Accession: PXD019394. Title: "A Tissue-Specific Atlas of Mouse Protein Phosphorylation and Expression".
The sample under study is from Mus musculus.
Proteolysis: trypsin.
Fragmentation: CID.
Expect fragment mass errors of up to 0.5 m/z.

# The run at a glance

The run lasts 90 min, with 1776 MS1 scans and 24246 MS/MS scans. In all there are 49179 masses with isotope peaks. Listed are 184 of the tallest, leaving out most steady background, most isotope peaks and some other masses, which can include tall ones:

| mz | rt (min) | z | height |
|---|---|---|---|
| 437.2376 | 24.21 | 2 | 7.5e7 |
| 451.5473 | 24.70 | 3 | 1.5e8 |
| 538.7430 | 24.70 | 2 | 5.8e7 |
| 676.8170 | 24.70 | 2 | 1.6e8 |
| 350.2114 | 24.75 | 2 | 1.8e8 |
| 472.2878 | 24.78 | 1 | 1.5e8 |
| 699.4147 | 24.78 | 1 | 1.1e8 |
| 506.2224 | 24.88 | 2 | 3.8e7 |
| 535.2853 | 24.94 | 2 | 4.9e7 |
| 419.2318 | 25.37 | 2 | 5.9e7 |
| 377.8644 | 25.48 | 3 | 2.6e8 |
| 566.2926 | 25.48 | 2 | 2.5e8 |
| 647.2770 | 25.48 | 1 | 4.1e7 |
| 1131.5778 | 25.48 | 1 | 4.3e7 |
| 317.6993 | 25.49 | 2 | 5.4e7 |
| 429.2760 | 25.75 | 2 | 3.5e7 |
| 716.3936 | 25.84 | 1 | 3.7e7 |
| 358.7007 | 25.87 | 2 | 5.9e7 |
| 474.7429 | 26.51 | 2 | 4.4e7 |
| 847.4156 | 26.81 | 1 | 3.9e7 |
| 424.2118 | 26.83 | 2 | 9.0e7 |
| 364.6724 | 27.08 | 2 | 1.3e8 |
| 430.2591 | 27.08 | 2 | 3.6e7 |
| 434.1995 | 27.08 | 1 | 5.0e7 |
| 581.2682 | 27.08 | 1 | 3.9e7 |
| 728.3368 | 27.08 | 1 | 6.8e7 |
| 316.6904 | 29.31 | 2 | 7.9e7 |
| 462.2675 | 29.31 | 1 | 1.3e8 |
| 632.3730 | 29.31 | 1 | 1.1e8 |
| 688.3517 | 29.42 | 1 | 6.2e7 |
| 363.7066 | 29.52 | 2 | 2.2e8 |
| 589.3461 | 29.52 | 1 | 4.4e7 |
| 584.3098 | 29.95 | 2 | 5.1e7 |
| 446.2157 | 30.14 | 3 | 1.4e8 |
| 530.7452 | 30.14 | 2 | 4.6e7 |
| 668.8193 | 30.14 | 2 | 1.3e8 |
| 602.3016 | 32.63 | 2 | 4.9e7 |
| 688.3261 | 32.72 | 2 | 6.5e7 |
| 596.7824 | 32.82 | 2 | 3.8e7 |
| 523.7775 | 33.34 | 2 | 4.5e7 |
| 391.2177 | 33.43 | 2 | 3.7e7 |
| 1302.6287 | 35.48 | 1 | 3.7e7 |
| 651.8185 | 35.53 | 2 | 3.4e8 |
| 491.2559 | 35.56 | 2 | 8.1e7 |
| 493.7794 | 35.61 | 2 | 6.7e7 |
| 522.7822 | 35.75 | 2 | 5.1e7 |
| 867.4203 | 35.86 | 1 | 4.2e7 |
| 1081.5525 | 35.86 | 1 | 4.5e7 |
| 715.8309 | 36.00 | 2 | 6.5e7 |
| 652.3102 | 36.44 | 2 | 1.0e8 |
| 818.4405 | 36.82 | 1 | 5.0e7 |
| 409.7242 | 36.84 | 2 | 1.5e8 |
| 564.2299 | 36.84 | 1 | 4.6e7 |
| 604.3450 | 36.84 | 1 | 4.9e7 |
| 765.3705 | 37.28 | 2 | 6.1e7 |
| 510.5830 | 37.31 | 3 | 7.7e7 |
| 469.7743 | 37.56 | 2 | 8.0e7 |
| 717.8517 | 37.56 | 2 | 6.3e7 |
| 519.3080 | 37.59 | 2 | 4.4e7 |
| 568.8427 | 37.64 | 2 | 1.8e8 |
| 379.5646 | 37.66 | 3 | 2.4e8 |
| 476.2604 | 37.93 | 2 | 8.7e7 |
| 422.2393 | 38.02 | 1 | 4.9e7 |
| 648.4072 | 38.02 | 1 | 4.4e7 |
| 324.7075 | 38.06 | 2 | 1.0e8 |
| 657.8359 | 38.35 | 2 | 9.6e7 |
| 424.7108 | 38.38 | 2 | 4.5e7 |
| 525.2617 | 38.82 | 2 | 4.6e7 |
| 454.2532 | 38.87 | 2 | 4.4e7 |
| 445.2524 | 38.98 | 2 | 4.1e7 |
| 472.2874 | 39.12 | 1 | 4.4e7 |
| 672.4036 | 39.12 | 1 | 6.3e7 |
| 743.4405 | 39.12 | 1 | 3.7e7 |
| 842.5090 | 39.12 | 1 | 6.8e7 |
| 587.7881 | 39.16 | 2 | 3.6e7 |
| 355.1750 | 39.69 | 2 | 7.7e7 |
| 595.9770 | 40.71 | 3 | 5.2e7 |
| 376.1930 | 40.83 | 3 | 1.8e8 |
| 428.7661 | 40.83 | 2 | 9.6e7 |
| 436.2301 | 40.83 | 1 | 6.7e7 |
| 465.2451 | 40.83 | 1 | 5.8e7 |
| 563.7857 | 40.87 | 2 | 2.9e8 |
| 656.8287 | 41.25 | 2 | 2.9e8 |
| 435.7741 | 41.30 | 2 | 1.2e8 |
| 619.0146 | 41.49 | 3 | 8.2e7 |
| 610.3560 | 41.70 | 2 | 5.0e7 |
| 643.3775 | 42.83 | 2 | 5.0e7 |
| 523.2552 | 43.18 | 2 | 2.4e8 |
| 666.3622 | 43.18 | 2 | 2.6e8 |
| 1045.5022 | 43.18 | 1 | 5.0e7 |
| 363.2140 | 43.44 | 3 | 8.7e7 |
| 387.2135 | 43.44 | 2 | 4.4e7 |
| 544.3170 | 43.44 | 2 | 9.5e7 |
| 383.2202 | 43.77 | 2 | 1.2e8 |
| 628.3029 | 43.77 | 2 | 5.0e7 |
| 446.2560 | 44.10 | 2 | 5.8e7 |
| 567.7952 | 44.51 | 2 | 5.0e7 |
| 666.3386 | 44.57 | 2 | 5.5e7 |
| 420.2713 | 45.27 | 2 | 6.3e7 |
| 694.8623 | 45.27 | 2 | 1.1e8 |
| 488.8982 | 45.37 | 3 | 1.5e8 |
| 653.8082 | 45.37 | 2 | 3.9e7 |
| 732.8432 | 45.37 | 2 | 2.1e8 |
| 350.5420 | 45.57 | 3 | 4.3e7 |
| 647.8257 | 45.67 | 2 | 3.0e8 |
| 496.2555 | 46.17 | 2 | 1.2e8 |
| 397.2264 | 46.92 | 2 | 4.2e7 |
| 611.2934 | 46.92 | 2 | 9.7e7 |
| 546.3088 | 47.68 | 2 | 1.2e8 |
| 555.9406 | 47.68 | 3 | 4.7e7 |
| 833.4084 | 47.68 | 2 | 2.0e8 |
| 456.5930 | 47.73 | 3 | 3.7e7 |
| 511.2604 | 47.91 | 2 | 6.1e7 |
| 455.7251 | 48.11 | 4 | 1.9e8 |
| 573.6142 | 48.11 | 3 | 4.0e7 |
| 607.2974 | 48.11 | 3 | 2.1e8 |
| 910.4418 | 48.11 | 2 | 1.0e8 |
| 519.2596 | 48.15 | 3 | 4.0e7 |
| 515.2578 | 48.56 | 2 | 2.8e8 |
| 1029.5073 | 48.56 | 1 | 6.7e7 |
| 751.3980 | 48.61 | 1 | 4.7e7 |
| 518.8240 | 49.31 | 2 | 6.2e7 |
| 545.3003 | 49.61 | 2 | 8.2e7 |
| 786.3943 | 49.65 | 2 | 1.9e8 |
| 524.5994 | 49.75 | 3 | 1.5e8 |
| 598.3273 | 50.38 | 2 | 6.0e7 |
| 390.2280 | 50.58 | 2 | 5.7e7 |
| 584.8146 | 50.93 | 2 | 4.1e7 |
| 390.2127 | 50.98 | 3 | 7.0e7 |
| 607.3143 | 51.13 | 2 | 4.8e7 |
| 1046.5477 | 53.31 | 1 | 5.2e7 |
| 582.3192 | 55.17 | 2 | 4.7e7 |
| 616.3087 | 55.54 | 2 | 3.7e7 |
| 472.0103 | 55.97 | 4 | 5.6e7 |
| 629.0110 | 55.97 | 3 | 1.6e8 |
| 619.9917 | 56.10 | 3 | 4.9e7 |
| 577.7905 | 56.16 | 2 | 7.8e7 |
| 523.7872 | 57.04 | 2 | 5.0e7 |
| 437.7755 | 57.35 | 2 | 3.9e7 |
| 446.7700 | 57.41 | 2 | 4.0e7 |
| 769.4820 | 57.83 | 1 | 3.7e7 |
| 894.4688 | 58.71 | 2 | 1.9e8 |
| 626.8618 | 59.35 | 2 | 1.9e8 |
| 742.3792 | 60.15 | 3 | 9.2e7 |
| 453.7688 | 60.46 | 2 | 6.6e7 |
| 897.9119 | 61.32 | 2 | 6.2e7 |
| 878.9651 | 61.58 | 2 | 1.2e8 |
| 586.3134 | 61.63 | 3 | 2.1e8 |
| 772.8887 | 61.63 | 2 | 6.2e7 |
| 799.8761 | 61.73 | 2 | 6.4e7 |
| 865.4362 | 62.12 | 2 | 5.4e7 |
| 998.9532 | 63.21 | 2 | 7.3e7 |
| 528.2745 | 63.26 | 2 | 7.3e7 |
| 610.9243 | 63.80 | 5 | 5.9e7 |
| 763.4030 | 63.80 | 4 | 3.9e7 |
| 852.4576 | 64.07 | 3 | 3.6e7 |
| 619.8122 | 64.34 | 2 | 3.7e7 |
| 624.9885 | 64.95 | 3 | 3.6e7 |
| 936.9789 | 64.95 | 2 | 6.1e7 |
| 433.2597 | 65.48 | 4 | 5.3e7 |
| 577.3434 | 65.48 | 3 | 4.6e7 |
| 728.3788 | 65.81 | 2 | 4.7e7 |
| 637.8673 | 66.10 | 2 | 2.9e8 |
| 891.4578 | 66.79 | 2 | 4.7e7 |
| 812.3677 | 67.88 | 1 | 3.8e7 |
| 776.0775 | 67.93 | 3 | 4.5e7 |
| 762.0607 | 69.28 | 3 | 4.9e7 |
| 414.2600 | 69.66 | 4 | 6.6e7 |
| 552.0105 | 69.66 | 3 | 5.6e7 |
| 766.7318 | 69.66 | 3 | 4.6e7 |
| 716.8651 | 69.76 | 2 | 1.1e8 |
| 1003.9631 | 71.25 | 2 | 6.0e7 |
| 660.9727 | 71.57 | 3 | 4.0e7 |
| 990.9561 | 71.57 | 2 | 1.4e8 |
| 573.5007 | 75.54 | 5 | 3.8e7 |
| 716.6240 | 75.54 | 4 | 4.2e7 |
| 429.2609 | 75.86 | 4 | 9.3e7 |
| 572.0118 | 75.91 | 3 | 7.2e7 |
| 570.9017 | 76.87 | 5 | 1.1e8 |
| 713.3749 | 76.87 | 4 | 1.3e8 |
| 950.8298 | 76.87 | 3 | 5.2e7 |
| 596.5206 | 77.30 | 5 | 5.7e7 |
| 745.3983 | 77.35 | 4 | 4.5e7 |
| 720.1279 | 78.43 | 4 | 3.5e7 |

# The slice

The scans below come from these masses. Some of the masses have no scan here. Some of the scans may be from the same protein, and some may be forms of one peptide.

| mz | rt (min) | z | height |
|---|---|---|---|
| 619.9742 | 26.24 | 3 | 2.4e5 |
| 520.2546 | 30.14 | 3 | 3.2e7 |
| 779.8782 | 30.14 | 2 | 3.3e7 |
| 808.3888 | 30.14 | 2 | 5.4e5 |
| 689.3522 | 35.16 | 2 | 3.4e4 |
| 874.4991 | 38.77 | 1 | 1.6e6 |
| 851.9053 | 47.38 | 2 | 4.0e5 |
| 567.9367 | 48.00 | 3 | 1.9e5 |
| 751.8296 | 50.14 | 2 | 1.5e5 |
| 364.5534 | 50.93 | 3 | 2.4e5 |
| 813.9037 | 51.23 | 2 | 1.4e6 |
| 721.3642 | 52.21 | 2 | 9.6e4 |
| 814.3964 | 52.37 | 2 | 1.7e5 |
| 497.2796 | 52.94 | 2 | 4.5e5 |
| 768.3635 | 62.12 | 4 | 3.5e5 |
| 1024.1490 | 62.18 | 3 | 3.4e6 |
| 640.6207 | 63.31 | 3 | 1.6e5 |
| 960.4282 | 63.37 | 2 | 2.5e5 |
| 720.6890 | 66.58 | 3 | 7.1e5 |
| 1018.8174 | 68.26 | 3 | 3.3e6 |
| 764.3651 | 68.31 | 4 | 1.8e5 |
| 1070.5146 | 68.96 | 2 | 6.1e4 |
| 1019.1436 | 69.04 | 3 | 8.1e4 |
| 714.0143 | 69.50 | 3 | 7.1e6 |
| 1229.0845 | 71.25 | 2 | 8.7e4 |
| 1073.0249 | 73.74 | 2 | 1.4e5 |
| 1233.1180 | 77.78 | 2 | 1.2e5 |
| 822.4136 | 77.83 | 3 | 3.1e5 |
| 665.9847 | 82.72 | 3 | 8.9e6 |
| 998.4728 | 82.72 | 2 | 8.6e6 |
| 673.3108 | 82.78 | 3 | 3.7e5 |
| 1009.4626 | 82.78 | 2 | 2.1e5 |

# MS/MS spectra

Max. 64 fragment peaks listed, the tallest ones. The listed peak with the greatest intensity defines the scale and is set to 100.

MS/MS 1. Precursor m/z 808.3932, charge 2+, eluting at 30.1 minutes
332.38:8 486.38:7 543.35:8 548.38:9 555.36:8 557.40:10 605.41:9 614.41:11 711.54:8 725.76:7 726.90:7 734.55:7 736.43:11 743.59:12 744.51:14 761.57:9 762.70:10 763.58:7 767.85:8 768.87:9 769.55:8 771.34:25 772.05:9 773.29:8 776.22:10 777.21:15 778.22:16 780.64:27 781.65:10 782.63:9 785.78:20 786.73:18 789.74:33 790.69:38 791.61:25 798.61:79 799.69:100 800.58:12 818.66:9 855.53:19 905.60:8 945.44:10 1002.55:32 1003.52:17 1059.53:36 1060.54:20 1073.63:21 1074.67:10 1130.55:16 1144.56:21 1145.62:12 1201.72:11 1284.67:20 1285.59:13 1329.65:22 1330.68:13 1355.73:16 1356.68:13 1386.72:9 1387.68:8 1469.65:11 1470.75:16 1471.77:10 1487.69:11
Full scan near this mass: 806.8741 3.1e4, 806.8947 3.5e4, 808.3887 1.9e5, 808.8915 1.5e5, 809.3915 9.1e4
Interpreted peaks: -
Leading candidate: no confident match

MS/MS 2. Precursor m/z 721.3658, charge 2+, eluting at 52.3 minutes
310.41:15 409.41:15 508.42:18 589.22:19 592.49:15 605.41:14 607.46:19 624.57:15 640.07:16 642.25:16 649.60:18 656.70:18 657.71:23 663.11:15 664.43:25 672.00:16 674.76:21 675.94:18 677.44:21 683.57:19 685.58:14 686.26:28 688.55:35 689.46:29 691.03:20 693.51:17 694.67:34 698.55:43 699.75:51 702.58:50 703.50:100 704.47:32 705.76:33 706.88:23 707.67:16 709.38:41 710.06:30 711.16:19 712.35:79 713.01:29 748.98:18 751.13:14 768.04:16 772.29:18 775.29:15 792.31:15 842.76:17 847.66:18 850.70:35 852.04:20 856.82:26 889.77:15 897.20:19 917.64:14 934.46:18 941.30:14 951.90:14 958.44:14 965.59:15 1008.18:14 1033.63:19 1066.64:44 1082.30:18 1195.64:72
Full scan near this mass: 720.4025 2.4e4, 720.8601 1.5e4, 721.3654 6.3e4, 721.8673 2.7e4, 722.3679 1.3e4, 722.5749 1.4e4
Interpreted peaks:
  310.41 y2
  409.41 y3
  508.42 y4
  850.70 y7
  965.59 y8
  1066.64 y9
  1195.64 y10
  672.00 y11^2+
  592.49 b5
  934.46 b8
  1033.63 b9
  712.35 p-18^2+
Leading candidate: VFETDN(deam)NIVVYK (prob. 0.70) / VFETDNN(deam)IVVYK (prob. 0.30)
From: 6-pyruvoyl tetrahydrobiopterin synthase (Pts, Q9R1Z7)

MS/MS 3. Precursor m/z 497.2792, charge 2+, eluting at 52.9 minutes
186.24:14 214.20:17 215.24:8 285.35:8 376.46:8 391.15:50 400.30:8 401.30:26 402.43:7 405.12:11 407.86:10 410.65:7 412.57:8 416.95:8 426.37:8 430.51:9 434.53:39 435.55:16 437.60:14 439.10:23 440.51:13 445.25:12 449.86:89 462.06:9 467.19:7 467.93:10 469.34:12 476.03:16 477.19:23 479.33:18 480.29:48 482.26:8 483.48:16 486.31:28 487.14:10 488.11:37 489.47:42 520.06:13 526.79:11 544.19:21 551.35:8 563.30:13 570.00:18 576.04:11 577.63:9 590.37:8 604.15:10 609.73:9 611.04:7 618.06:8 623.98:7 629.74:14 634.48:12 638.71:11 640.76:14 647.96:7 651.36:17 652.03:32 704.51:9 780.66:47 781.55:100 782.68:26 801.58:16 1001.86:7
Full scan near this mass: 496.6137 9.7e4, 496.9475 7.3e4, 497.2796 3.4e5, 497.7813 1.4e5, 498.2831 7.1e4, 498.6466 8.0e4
Interpreted peaks: -
Leading candidate: unassigned

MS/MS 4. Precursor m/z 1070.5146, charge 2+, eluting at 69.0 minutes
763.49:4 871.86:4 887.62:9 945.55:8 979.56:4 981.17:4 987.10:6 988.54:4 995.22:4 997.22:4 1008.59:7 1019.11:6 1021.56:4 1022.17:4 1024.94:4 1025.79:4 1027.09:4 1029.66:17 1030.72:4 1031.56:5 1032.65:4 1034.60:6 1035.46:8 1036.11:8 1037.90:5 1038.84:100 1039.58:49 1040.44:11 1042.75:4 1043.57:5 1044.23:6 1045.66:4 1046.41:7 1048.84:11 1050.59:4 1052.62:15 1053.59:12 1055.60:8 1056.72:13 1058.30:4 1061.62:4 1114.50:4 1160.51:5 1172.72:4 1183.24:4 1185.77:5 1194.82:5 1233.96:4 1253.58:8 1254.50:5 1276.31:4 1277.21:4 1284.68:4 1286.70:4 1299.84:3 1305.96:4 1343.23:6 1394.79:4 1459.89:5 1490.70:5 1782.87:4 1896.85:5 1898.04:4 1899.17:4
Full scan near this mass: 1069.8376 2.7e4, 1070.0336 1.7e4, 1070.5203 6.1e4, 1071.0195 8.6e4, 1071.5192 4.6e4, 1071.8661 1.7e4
Interpreted peaks:
  763.49 y6
  1039.58 y8
  1253.58 y10
  887.62 b8
  988.54 b9
  1782.87 b15
  1896.85 b16
  1021.56 y8-18
  1061.62 p-18^2+
  1040.44 y8 isotope
  1254.50 y10 isotope
  1898.04 b16 isotope
Leading candidate: KGITWGEDTLM(ox)EYLENPK (prob. 0.55)
From: Cytochrome c, somatic (Cycs, P62897), if the peptide is right

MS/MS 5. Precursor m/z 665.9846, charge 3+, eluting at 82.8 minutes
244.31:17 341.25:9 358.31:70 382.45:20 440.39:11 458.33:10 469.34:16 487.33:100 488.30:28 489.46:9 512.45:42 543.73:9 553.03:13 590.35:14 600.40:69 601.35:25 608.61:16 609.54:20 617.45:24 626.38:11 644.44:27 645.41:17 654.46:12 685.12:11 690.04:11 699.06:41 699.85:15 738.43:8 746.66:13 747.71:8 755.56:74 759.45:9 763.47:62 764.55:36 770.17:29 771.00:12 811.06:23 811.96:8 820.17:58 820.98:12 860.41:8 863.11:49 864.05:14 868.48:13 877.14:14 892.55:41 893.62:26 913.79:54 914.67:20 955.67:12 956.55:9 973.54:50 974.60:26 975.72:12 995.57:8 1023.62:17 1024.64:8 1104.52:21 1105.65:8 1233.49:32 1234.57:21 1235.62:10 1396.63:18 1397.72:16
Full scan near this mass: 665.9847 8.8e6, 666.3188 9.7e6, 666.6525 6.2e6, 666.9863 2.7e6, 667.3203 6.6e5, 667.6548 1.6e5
Interpreted peaks:
  358.31 y3
  487.33 y4
  600.40 y5
  763.47 y6
  382.45 y6^2+
  892.55 y7
  1023.62 y8
  512.45 y8^2+
  770.17 y13^2+
  863.11 y14^2+
  913.79 y15^2+
  458.33 b4
  644.44 b6
  759.45 b7
  860.41 b8
  973.54 b9
  1104.52 b10
  553.03 b10^2+
  1233.49 b11
  617.45 b11^2+
  1396.63 b12
  699.06 b12^2+
  755.56 b13^2+
  820.17 b14^2+
  877.14 b15^2+
  341.25 y3-17
  469.34 y4-18
  440.39 b4-18
  626.38 b6-18
  690.04 b12-18^2+
  746.66 b13-18^2+
  811.06 b14-18^2+
  488.30 y4 isotope
  601.35 y5 isotope
  764.55 y6 isotope
  893.62 y7 isotope
  974.60 b9 isotope
  1024.64 y8 isotope
  1105.65 b10 isotope
  1234.57 b11 isotope
  1397.72 b12 isotope
Leading candidate: GITWGEDTLMEYLENPK (prob. 0.99)
From: Cytochrome c, somatic (Cycs, P62897)

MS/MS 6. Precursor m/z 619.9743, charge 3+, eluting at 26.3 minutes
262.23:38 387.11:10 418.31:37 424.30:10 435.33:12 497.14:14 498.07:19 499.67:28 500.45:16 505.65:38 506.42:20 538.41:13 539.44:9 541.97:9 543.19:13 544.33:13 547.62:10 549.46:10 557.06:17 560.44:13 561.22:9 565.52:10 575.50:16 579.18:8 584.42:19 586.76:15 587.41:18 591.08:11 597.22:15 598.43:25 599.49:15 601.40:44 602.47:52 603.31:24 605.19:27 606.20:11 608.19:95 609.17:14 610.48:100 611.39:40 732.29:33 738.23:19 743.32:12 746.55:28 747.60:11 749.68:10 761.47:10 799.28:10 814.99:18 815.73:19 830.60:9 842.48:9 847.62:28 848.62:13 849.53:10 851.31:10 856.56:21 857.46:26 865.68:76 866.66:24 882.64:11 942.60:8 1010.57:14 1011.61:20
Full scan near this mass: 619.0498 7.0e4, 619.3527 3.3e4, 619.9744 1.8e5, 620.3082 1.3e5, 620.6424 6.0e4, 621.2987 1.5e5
Interpreted peaks:
  560.44 y4
  746.55 y6
  847.62 y7
  1010.57 y8
  505.65 y8^2+
  549.46 y9^2+
  814.99 y15^2+
  865.68 y16^2+
  761.47 b8
  1011.61 b10
  557.06 b11^2+
  856.56 b16^2+ or y16-18^2+
  747.60 y6 isotope
Leading candidate: KTGQAAGFSYTDANK(cam)NK (prob. 0.60) / KTGQAAGFSYTD(cam)ANKNK (prob. 0.10)
From: Cytochrome c, somatic (Cycs, P62897), if the peptide is right

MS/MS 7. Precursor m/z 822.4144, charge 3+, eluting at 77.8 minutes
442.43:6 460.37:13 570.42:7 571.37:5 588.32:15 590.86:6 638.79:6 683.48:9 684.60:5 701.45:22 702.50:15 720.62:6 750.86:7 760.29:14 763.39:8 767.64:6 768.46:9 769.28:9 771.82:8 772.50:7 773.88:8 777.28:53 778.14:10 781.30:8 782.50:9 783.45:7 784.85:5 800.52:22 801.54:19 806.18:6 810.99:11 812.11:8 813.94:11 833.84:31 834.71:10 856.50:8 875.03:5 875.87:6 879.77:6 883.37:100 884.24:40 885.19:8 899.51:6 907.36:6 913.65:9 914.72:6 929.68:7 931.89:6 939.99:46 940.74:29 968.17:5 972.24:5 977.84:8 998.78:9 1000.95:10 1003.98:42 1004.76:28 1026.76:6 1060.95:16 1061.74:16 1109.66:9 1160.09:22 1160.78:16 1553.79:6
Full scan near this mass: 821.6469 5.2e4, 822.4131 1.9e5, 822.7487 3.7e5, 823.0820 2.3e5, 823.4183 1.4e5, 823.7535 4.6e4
Interpreted peaks:
  460.37 y4
  588.32 y5
  701.45 y6
  800.52 y7
  913.65 y8
  1026.76 y9
  720.62 b12^2+
  777.28 b13^2+
  833.84 b14^2+
  883.37 b15^2+
  939.99 b16^2+
  1003.98 b17^2+
  1060.95 b18^2+
  1160.09 b20^2+
  570.42 y5-18
  683.48 y6-18
  782.50 y7-18
  684.60 y6-18 isotope
  914.72 y8 isotope
Leading candidate: NEIM(ox)VAPDKDYFLIVIQNPTE (prob. 0.98)
From: Dynein light chain roadblock-type 1 (Dynlrb1, P62627)

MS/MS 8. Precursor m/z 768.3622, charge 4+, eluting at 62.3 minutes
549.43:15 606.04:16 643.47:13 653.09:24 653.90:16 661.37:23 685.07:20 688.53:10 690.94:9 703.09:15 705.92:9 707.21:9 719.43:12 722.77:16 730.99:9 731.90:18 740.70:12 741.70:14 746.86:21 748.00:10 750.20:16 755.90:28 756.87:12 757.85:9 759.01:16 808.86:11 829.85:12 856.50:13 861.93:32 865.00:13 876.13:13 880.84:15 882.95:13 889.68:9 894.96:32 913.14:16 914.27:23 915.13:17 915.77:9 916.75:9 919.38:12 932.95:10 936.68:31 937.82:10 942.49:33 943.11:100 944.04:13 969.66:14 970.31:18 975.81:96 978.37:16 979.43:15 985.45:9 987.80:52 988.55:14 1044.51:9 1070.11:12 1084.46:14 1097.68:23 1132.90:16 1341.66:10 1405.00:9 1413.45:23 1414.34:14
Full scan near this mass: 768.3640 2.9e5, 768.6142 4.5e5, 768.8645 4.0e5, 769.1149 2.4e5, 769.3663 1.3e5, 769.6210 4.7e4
Interpreted peaks:
  688.53 y6
  987.80 y19^2+
  661.37 b6
  1097.68 b10
  1084.46 b20^2+
  1413.45 b27^2+
Leading candidate: IEPFSSPPELPDVM(ox)KPQDSGGSANEQAVQ (prob. 0.90)
From: Elongin-B (Elob, P62869)

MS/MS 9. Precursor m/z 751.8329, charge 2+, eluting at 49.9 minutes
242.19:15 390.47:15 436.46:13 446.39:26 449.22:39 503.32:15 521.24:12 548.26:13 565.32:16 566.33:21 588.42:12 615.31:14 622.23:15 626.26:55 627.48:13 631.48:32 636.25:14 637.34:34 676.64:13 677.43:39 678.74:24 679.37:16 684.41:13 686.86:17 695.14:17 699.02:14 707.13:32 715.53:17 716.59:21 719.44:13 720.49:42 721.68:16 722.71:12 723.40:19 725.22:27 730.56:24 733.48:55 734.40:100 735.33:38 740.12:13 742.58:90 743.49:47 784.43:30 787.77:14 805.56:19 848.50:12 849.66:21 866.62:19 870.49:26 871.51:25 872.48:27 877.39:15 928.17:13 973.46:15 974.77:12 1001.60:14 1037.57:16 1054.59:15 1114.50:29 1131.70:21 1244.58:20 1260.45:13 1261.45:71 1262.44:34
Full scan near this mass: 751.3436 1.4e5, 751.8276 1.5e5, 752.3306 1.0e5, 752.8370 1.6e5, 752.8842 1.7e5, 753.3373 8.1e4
Interpreted peaks:
  566.33 y4
  637.34 y5
  784.43 y6
  436.46 y7^2+
  1114.50 y9
  1261.45 y10
  631.48 y10^2+
  242.19 b2
  503.32 b4
  719.44 b6
  866.62 b7
  548.26 y4-18
  1244.58 y10-17
  615.31 b5-17
  848.50 b7-18
  742.58 p-18^2+
  1262.44 y10 isotope
Leading candidate: IQFNESFAEM(ox)N(deam)R (prob. 0.85)
From: Cytochrome c oxidase subunit 4 isoform 1, mitochondrial (Cox4i1, P19783)

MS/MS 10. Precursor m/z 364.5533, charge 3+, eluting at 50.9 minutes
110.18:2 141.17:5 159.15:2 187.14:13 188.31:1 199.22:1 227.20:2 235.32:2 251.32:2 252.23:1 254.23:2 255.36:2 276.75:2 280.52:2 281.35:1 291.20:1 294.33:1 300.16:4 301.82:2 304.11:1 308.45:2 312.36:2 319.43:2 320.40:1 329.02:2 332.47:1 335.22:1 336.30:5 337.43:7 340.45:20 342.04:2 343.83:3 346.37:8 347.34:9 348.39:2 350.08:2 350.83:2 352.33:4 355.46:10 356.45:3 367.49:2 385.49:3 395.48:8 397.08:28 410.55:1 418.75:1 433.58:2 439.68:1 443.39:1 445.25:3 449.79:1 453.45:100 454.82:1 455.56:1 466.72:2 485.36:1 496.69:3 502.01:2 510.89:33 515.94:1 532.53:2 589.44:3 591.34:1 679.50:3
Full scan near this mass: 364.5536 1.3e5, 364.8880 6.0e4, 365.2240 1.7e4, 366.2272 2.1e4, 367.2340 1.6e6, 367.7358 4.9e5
Interpreted peaks:
  445.25 y3
  679.50 y5
  340.45 y5^2+
  397.08 y6^2+
  453.45 y7^2+
  510.89 y8^2+
  187.14 b2
  300.16 b3
Leading candidate: ADLIAYLK(cam)K (prob. 0.70)
From: Cytochrome c, somatic (Cycs, P62897), if the peptide is right

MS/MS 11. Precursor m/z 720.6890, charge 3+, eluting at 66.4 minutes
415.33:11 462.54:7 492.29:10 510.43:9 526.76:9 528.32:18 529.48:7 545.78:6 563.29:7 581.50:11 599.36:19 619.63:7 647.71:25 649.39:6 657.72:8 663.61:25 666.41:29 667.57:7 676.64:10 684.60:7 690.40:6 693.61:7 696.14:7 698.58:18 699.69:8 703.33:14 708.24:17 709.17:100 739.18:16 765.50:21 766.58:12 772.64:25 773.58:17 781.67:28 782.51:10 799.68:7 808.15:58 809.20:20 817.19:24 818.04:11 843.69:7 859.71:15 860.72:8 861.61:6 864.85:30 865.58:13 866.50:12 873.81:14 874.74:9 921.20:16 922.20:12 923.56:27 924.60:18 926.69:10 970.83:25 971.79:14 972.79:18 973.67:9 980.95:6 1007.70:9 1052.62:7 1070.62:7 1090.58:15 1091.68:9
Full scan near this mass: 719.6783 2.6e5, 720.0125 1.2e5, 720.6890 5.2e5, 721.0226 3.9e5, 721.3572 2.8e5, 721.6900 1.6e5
Interpreted peaks:
  666.41 y5
  765.50 y6
  866.50 y7
  923.56 y8
  462.54 y8^2+
  1070.62 y9
  781.67 y13^2+
  817.19 y14^2+
  415.33 b4
  528.32 b5
  599.36 b6
  1090.58 b10
  545.78 b10^2+
  698.58 b13^2+
  1007.70 b18^2+
  649.39 y5-17
  1052.62 y9-18
  808.15 y14-18^2+
  510.43 b5-18
  529.48 b5 isotope
  667.57 y5 isotope
  766.58 y6 isotope
  924.60 y8 isotope
  1091.68 b10 isotope
Leading candidate: TTVLLADM(ox)NDFGTVNEIYK (prob. 0.99)
From: 2-iminobutanoate/2-iminopropanoate deaminase (Rida, P52760)

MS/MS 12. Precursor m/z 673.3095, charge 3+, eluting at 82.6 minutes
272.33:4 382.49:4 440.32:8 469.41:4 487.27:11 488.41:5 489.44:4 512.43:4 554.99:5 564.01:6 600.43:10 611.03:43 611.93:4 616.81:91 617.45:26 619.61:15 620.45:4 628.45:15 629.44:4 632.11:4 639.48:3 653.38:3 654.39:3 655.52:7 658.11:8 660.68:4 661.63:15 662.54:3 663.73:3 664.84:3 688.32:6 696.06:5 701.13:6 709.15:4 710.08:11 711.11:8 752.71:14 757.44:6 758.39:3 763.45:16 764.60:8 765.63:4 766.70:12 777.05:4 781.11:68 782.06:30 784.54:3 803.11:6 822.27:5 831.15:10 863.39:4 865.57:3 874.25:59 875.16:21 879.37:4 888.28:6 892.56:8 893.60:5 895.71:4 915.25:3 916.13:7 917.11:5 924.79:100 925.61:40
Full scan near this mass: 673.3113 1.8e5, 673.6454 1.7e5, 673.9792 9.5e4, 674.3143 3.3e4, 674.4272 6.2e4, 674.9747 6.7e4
Relative to scan 5, this peptide measures about 21.97 Da heavier. Shared peaks include that scan's y4, y5, y6, y7 and y8^2+. Moved by the same mass, divided by the ion's charge: that scan's b11^2+ to 628.45, b12^2+ to 710.08, b13^2+ to 766.70, b14^2+ to 831.15, y13^2+ to 781.11.
Interpreted peaks:
  487.27 y4
  600.43 y5
  763.45 y6
  892.56 y7
  512.43 y8^2+
  752.71 y12^2+
  781.11 y13^2+
  874.25 y14^2+
  924.79 y15^2+
  272.33 b3
  628.45 b11^2+
  710.08 b12^2+
  766.70 b13^2+
  831.15 b14^2+
  440.32 b4-18
  619.61 y10^2+ or b11-18^2+
  488.41 y4 isotope
  764.60 y6 isotope
  893.60 y7 isotope
Leading candidate: GITWGEDTLMEYLENPK with a sodium ion in place of a proton (+21.982 Da); the site is not settled (prob. 0.90)
From: Cytochrome c, somatic (Cycs, P62897)

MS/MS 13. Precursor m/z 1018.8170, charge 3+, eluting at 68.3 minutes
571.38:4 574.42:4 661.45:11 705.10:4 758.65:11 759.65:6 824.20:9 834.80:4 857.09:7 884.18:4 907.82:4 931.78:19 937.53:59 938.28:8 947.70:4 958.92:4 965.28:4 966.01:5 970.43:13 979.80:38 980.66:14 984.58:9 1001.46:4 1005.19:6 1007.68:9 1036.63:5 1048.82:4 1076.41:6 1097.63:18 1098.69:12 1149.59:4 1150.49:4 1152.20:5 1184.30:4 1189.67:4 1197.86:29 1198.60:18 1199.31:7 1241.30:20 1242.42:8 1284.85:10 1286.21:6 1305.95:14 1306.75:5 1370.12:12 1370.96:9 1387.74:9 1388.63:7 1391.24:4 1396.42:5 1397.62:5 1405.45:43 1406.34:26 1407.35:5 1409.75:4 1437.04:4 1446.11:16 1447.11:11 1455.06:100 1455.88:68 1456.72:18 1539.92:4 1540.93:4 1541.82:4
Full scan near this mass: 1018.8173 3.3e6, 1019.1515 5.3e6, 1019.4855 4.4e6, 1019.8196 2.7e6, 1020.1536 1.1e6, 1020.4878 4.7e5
Relative to scan 8, this peptide measures about 15.99 Da lighter. Recurring here: scan 8's b6 and b10. Shifted by that mass, divided by the ion's charge: that scan's b27^2+ to 1405.45, y19^2+ to 979.80.
Interpreted peaks:
  1387.74 y14
  824.20 y16^2+
  979.80 y19^2+
  1197.86 y23^2+
  1284.85 y25^2+
  661.45 b6
  984.58 b9
  1097.63 b10
  1539.92 b14
  834.80 b15^2+
  1184.30 b23^2+
  1305.95 b25^2+
  1370.12 b26^2+
  1405.45 b27^2+
  1455.06 b28^2+
  758.65 y15^2+ or b7
  1241.30 y24^2+ or b24^2+
  1098.69 b10 isotope
  1388.63 y14 isotope
  1540.93 b14 isotope
Leading candidate: IEPFSSPPELPDVMKPQDSGGSANEQAVQ (prob. 0.99)
From: Elongin-B (Elob, P62869)

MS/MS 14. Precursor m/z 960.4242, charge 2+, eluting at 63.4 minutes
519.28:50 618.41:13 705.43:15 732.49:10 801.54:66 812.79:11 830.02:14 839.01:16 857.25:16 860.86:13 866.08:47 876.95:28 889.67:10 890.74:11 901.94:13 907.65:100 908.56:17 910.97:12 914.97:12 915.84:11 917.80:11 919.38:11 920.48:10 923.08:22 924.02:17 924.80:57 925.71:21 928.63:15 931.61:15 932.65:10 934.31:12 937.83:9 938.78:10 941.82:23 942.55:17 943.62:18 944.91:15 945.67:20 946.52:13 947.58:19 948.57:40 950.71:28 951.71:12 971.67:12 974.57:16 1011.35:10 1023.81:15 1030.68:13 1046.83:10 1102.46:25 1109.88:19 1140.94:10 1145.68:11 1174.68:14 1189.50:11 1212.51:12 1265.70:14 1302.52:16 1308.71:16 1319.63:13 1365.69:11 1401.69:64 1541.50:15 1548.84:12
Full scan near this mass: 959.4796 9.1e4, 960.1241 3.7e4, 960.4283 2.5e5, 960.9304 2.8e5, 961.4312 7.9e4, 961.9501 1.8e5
Interpreted peaks:
  519.28 y5
  618.41 y6
  974.57 y9
  1102.46 y10
  801.54 y14^2+
  866.08 y15^2+
  705.43 b5
  1189.50 b9
  1302.52 b10
  1401.69 b11
Leading candidate: (ac)-M(ox)EPC(cam)ELQNELVSAEGR (prob. 0.99)
From: Guanine nucleotide exchange factor MSS4 (Rabif, Q91X96)

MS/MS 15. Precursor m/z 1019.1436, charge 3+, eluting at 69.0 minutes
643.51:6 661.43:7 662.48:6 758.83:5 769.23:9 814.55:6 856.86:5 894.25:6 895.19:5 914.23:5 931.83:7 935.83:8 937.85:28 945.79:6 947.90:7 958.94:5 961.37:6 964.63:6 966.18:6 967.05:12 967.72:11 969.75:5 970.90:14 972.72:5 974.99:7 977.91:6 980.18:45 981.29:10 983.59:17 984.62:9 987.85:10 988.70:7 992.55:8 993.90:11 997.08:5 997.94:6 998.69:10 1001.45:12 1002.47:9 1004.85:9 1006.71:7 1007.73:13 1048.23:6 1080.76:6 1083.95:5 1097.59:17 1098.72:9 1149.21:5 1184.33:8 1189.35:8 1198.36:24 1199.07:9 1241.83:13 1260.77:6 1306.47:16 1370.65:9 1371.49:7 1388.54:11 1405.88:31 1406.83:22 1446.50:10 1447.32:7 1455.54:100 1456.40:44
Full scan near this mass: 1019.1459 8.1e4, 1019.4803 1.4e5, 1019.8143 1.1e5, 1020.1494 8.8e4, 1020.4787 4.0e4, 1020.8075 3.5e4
Against scan 13, the neutral mass is about 0.98 Da heavier. Recurring here: scan 13's b6, b10, b23^2+, b27^2+, b28^2+ and y19^2+.
Interpreted peaks:
  961.37 y10
  1388.54 y14
  758.83 y15^2+
  980.18 y19^2+
  1198.36 y23^2+
  661.43 b6
  1097.59 b10
  1004.85 b18^2+
  1184.33 b23^2+
  1306.47 b25^2+
  1405.88 b27^2+
  1455.54 b28^2+
  1241.83 y24^2+ or b24^2+
  1098.72 b10 isotope
Leading candidate: IEPFSSPPELPDVMKPQDSGGSAN(deam)EQAVQ (prob. 0.70) / IEPFSSPPELPDVMKPQ(deam)DSGGSANEQAVQ (prob. 0.15) / IEPFSSPPELPDVMKPQDSGGSANEQ(deam)AVQ (prob. 0.05)
From: Elongin-B (Elob, P62869)

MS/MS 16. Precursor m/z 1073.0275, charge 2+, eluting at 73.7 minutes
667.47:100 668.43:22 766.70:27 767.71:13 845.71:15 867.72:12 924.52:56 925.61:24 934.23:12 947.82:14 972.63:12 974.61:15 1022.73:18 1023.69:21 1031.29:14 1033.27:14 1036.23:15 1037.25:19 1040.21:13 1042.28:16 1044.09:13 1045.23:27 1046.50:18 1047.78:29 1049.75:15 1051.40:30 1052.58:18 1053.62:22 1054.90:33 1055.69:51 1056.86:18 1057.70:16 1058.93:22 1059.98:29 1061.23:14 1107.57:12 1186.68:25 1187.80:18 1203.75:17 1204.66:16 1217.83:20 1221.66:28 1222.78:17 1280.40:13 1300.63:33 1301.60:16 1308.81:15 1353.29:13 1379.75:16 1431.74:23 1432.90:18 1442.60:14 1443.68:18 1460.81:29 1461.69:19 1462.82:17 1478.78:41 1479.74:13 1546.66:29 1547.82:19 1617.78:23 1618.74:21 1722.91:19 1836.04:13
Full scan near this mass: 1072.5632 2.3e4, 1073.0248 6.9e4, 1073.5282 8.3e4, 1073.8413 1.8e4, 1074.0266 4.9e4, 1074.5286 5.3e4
Interpreted peaks:
  667.47 y5
  924.52 y8
  1186.68 y10
  1300.63 y11
  1431.74 y12
  1546.66 y13
  1617.78 y14
  1022.73 y18^2+
  1221.66 b11
  1379.75 b13
  1478.78 b14
  1722.91 b16
  1836.04 b17
  1053.62 y9-18
  1460.81 b14-18
  668.43 y5 isotope
  925.61 y8 isotope
  1187.80 y10 isotope
  1222.78 b11 isotope
  1301.60 y11 isotope
  1432.90 y12 isotope
  1461.69 b14-18 isotope
  1479.74 b14 isotope
  1547.82 y13 isotope
  1618.74 y14 isotope
Leading candidate: TTVLLADMNDFGTVN(deam)EIYK (prob. 0.90)
From: 2-iminobutanoate/2-iminopropanoate deaminase (Rida, P52760)

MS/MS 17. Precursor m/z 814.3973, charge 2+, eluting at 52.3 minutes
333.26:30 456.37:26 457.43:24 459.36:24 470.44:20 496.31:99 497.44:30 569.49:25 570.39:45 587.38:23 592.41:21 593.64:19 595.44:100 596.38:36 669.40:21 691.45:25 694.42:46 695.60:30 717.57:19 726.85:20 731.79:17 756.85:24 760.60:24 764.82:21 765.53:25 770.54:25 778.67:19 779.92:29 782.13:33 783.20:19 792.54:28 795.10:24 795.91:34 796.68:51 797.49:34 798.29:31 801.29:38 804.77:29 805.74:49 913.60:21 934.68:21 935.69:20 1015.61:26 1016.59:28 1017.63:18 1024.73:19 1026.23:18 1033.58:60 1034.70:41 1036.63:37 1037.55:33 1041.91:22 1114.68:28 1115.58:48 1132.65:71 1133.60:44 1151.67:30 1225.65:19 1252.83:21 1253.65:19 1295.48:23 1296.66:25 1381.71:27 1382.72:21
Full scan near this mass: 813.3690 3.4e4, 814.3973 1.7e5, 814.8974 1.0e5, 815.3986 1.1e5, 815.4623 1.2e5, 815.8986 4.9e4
Interpreted peaks:
  333.26 y3
  496.31 y4
  595.44 y5
  694.42 y6
  1036.63 y9
  1151.67 y10
  1252.83 y11
  1381.71 y12
  691.45 y12^2+
  592.41 b5
  1033.58 b9
  1132.65 b10
  459.36 b4-18
  1015.61 b9-18
  1016.59 b9-17
  1114.68 b10-18
  1115.58 b10-17
  805.74 p-18^2+
  497.44 y4 isotope
  596.38 y5 isotope
  1017.63 b9-17 isotope
  1034.70 b9 isotope
  1133.60 b10 isotope
  1253.65 y11 isotope
  1382.72 y12 isotope
Leading candidate: VFETDN(deam)NIVVYKGE (prob. 0.60) / VFETDNN(deam)IVVYKGE (prob. 0.40)
From: 6-pyruvoyl tetrahydrobiopterin synthase (Pts, Q9R1Z7)

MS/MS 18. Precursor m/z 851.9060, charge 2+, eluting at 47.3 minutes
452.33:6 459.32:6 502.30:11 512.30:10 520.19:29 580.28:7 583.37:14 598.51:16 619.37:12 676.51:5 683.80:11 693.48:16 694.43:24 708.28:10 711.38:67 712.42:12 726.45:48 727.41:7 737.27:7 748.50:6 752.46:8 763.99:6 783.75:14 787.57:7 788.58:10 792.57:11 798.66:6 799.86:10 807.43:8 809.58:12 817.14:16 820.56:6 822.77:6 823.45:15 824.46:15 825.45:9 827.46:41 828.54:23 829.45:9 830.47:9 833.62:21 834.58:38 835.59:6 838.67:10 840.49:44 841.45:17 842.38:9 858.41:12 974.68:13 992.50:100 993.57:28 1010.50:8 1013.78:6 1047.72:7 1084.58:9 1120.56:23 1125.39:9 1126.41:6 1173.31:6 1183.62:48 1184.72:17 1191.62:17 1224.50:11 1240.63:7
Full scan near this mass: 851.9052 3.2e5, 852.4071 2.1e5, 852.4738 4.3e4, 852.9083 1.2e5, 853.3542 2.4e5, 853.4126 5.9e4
Interpreted peaks:
  520.19 y6
  619.37 y7
  748.50 y8
  992.50 y10
  1120.56 y11
  1191.62 y12
  512.30 b5
  583.37 b6
  711.38 b7
  858.41 b8
  1084.58 b10
  1183.62 b11
  1240.63 b12
  502.30 y6-18
  694.43 b7-17
  840.49 b8-18
  712.42 b7 isotope
  993.57 y10 isotope
  1184.72 b11 isotope
Leading candidate: ASPQQAQFPEVGSGAQT (prob. 0.99)
From: Isoform 2 of Probable thioesterase PNKD (Pnkd, Q69ZP3-2)

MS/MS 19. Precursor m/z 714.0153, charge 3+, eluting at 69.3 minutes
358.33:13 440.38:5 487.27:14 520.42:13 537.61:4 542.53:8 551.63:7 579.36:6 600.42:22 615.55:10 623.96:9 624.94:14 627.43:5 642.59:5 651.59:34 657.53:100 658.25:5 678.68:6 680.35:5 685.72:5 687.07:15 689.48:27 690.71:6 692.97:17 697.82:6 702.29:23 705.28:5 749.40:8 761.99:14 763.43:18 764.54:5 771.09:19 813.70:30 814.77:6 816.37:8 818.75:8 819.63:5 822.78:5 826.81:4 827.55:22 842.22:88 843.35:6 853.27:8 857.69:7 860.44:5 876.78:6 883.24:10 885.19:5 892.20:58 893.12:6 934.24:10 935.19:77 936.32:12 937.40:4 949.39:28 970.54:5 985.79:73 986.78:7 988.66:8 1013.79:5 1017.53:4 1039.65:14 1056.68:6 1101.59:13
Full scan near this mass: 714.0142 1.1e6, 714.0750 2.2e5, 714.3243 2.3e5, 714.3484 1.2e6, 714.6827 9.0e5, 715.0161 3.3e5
Compared with scan 5, the neutral mass is about 144.09 Da heavier. The peaks in common include scan 5's y3, y4, y5 and y6. Moved by the same mass, divided by the ion's charge: that scan's b10^2+ to 624.94 (b11^2+ here), b11^2+ to 689.48 (b12^2+ here), b12^2+ to 771.09 (b13^2+ here), b13^2+ to 827.55 (b14^2+ here), b14^2+ to 892.20 (b15^2+ here).
Interpreted peaks:
  358.33 y3
  487.27 y4
  600.42 y5
  763.43 y6
  1039.65 y8
  520.42 y8^2+
  627.43 y10^2+
  749.40 y12^2+
  1101.59 b10
  624.94 b11^2+
  689.48 b12^2+
  771.09 b13^2+
  827.55 b14^2+
  892.20 b15^2+
  949.39 b16^2+
  970.54 b9-18
  761.99 b13-18^2+
  764.54 y6 isotope
Leading candidate: KGITWGEDTLM(ox)EYLENPK (prob. 0.99)
From: Cytochrome c, somatic (Cycs, P62897)

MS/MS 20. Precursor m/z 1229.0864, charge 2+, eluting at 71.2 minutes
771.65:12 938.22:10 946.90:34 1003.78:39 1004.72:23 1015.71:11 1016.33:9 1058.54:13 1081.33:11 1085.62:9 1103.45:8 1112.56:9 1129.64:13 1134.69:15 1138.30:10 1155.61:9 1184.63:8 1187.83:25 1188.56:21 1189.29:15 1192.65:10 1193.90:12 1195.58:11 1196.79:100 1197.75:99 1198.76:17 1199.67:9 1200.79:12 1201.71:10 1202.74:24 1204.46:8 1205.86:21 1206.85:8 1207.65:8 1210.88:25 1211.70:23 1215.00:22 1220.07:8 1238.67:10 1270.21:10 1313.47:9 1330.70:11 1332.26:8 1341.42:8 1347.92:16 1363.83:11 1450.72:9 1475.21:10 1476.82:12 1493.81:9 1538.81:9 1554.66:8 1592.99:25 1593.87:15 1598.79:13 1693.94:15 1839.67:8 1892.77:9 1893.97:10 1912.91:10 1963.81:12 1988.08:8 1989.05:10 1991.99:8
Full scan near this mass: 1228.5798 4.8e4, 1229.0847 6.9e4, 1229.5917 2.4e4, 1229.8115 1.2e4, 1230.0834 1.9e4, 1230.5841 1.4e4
Interpreted peaks:
  771.65 y6
  1015.71 y8
  1129.64 y9
  1200.79 y10
  1363.83 y11
  1592.99 y13
  1693.94 y14
  946.90 y16^2+
  1003.78 y17^2+
  1134.69 y19^2+
  1554.66 b14
  1988.08 y17-18
  1238.67 b11-18
  1201.71 y10 isotope
  1593.87 y13 isotope
  1989.05 y17-18 isotope
Leading candidate: STM(ox)DNPTTTQYANLMHNFILK at M+1 (prob. 0.99)
From: Dynein light chain roadblock-type 1 (Dynlrb1, P62627)

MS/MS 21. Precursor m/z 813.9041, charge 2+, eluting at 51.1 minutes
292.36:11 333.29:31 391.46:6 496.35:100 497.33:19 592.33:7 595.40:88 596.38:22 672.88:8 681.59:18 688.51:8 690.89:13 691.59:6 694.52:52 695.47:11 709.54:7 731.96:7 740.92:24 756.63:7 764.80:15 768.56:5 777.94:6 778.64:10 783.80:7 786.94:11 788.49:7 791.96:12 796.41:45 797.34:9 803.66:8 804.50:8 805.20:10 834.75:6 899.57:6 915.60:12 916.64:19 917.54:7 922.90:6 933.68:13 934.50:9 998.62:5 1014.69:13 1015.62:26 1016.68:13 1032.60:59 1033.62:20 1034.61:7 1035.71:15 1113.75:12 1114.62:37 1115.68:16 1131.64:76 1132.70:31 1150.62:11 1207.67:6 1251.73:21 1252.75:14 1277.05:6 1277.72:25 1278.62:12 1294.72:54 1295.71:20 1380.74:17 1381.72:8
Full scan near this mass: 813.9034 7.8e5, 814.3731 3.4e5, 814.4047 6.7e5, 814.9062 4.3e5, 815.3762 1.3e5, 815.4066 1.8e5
Interpreted peaks:
  333.29 y3
  496.35 y4
  595.40 y5
  694.52 y6
  1035.71 y9
  1150.62 y10
  1251.73 y11
  1380.74 y12
  690.89 y12^2+
  764.80 y13^2+
  592.33 b5
  1032.60 b9
  1131.64 b10
  1294.72 b11
  688.51 b6-18
  915.60 b8-18
  1015.62 b9-17
  1114.62 b10-17
  1277.72 b11-17
  805.20 p-18^2+
  497.33 y4 isotope
  596.38 y5 isotope
  695.47 y6 isotope
  1016.68 b9-17 isotope
  1033.62 b9 isotope
  1115.68 b10-17 isotope
  1132.70 b10 isotope
  1252.75 y11 isotope
  1278.62 b11-17 isotope
  1295.71 b11 isotope
  1381.72 y12 isotope
Leading candidate: VFETDNNIVVYKGE (prob. 0.99)
From: 6-pyruvoyl tetrahydrobiopterin synthase (Pts, Q9R1Z7)

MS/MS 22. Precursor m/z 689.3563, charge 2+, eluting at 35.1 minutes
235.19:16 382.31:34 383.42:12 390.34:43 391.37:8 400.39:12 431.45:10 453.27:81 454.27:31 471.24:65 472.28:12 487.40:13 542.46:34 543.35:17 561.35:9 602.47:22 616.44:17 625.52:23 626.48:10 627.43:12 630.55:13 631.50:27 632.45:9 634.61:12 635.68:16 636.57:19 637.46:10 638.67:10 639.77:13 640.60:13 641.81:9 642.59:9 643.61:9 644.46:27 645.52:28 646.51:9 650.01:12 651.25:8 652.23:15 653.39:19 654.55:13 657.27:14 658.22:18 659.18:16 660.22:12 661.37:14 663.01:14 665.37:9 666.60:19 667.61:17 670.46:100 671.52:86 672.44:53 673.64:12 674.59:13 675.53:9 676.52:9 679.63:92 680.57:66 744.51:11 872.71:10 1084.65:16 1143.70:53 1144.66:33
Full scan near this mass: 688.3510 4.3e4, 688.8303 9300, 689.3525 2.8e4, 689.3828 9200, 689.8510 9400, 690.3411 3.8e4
Interpreted peaks:
  431.45 y3
  631.50 y5
  744.51 y6
  872.71 y7
  602.47 y10^2+
  1084.65 b10
  632.45 y5 isotope
Leading candidate: SSSEDKITVHFK (prob. 0.90)
From: Adrenodoxin, mitochondrial (Fdx1, P46656)

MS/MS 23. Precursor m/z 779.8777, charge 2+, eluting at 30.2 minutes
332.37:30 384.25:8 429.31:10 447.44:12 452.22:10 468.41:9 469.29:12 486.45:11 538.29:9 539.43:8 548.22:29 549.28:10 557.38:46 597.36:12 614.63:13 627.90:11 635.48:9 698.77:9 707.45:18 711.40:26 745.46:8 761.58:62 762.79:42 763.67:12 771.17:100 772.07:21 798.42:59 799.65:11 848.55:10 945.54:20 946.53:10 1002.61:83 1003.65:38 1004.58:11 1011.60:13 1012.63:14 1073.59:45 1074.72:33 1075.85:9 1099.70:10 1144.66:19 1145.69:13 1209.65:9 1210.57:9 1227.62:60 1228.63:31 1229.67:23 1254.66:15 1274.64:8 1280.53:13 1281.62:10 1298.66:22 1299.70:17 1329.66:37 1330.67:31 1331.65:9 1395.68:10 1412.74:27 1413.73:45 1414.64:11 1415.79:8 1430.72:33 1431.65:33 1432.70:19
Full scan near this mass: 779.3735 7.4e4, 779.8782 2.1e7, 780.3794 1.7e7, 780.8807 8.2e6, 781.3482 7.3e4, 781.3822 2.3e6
Interpreted peaks:
  332.37 y3
  548.22 y5
  711.40 y6
  798.42 y7
  945.54 y8
  1002.61 y9
  1073.59 y10
  1144.66 y11
  1329.66 y13
  1430.72 y14
  486.45 b5
  557.38 b6
  761.58 b8
  848.55 b9
  1011.60 b10
  1227.62 b12
  1298.66 b13
  1412.74 b14
  429.31 y4-18
  1254.66 y12-18
  1413.73 y14-17
  468.41 b5-18
  469.29 b5-17
  597.36 b7-17
  1209.65 b12-18
  1210.57 b12-17
  1395.68 b14-17
  771.17 p-18^2+
  549.28 y5 isotope
  946.53 y8 isotope
  1003.65 y9 isotope
  1074.72 y10 isotope
  1145.69 y11 isotope
  1228.63 b12 isotope
  1299.70 b13 isotope
  1330.67 y13 isotope
  1414.64 y14-17 isotope
  1431.65 y14 isotope
Leading candidate: KTGQAAGFSYTDANK (prob. 0.99)
From: Cytochrome c, somatic (Cycs, P62897)

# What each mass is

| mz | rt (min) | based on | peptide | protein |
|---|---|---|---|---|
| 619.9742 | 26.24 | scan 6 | KTGQAAGFSYTDANK(cam)NK (uncertain) | Cycs, if the peptide is right |
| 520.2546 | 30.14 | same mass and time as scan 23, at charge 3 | KTGQAAGFSYTDANK | Cycs |
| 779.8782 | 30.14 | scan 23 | KTGQAAGFSYTDANK | Cycs |
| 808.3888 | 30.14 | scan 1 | no label | - |
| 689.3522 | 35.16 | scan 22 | SSSEDKITVHFK | Fdx1 |
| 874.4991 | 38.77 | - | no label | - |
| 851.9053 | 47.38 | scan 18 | ASPQQAQFPEVGSGAQT | Pnkd |
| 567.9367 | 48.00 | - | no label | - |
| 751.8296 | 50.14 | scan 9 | IQFNESFAEM(ox)N(deam)R | Cox4i1 |
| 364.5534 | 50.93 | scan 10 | ADLIAYLK(cam)K (uncertain) | Cycs, if the peptide is right |
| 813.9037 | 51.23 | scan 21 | VFETDNNIVVYKGE | Pts |
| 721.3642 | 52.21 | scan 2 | VFETDN(deam)NIVVYK (site uncertain) | Pts |
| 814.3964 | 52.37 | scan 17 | VFETDN(deam)NIVVYKGE (site uncertain) | Pts |
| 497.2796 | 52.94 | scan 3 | no label | - |
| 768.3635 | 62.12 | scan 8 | IEPFSSPPELPDVM(ox)KPQDSGGSANEQAVQ | Elob |
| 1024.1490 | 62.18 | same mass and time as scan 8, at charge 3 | IEPFSSPPELPDVM(ox)KPQDSGGSANEQAVQ | Elob |
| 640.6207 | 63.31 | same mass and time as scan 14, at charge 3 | (ac)-M(ox)EPC(cam)ELQNELVSAEGR | Rabif |
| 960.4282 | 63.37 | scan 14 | (ac)-M(ox)EPC(cam)ELQNELVSAEGR | Rabif |
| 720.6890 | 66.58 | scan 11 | TTVLLADM(ox)NDFGTVNEIYK | Rida |
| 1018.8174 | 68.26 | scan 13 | IEPFSSPPELPDVMKPQDSGGSANEQAVQ | Elob |
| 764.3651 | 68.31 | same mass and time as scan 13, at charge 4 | IEPFSSPPELPDVMKPQDSGGSANEQAVQ | Elob |
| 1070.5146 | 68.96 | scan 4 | KGITWGEDTLM(ox)EYLENPK (uncertain) | Cycs, if the peptide is right |
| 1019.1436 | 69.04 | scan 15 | IEPFSSPPELPDVMKPQDSGGSAN(deam)EQAVQ (site uncertain) | Elob |
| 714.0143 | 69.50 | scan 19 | KGITWGEDTLM(ox)EYLENPK | Cycs |
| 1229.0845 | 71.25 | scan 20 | STM(ox)DNPTTTQYANLMHNFILK at M+1 | Dynlrb1 |
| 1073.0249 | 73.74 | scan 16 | TTVLLADMNDFGTVN(deam)EIYK | Rida |
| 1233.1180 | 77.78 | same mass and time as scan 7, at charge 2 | NEIM(ox)VAPDKDYFLIVIQNPTE | Dynlrb1 |
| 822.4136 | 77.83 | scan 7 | NEIM(ox)VAPDKDYFLIVIQNPTE | Dynlrb1 |
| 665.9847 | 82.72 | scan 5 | GITWGEDTLMEYLENPK | Cycs |
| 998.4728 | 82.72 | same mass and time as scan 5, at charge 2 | GITWGEDTLMEYLENPK | Cycs |
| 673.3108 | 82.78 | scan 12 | GITWGEDTLMEYLENPK and a sodium ion in place of a proton (+21.982 Da), position not fixed by the fragments | Cycs |
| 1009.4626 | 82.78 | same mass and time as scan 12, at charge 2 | GITWGEDTLMEYLENPK and a sodium ion in place of a proton (+21.982 Da), position not fixed by the fragments | Cycs |

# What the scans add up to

- Scans 2, 17 and 21: 2 peptides of 6-pyruvoyl tetrahydrobiopterin synthase (Pts, Q9R1Z7). These scans cover residues 131-144 of its 144 residues.
- Scans 5, 12, 19 and 23: 3 peptides of Cytochrome c, somatic (Cycs, P62897). These scans cover residues 40-54 and 56-73 of its 105 residues. Scans 4, 6 and 10 may belong here too.
- Scans 7 and 20: 2 peptides of Dynein light chain roadblock-type 1 (Dynlrb1, P62627). These scans cover residues 32-52 and 76-96 of its 96 residues.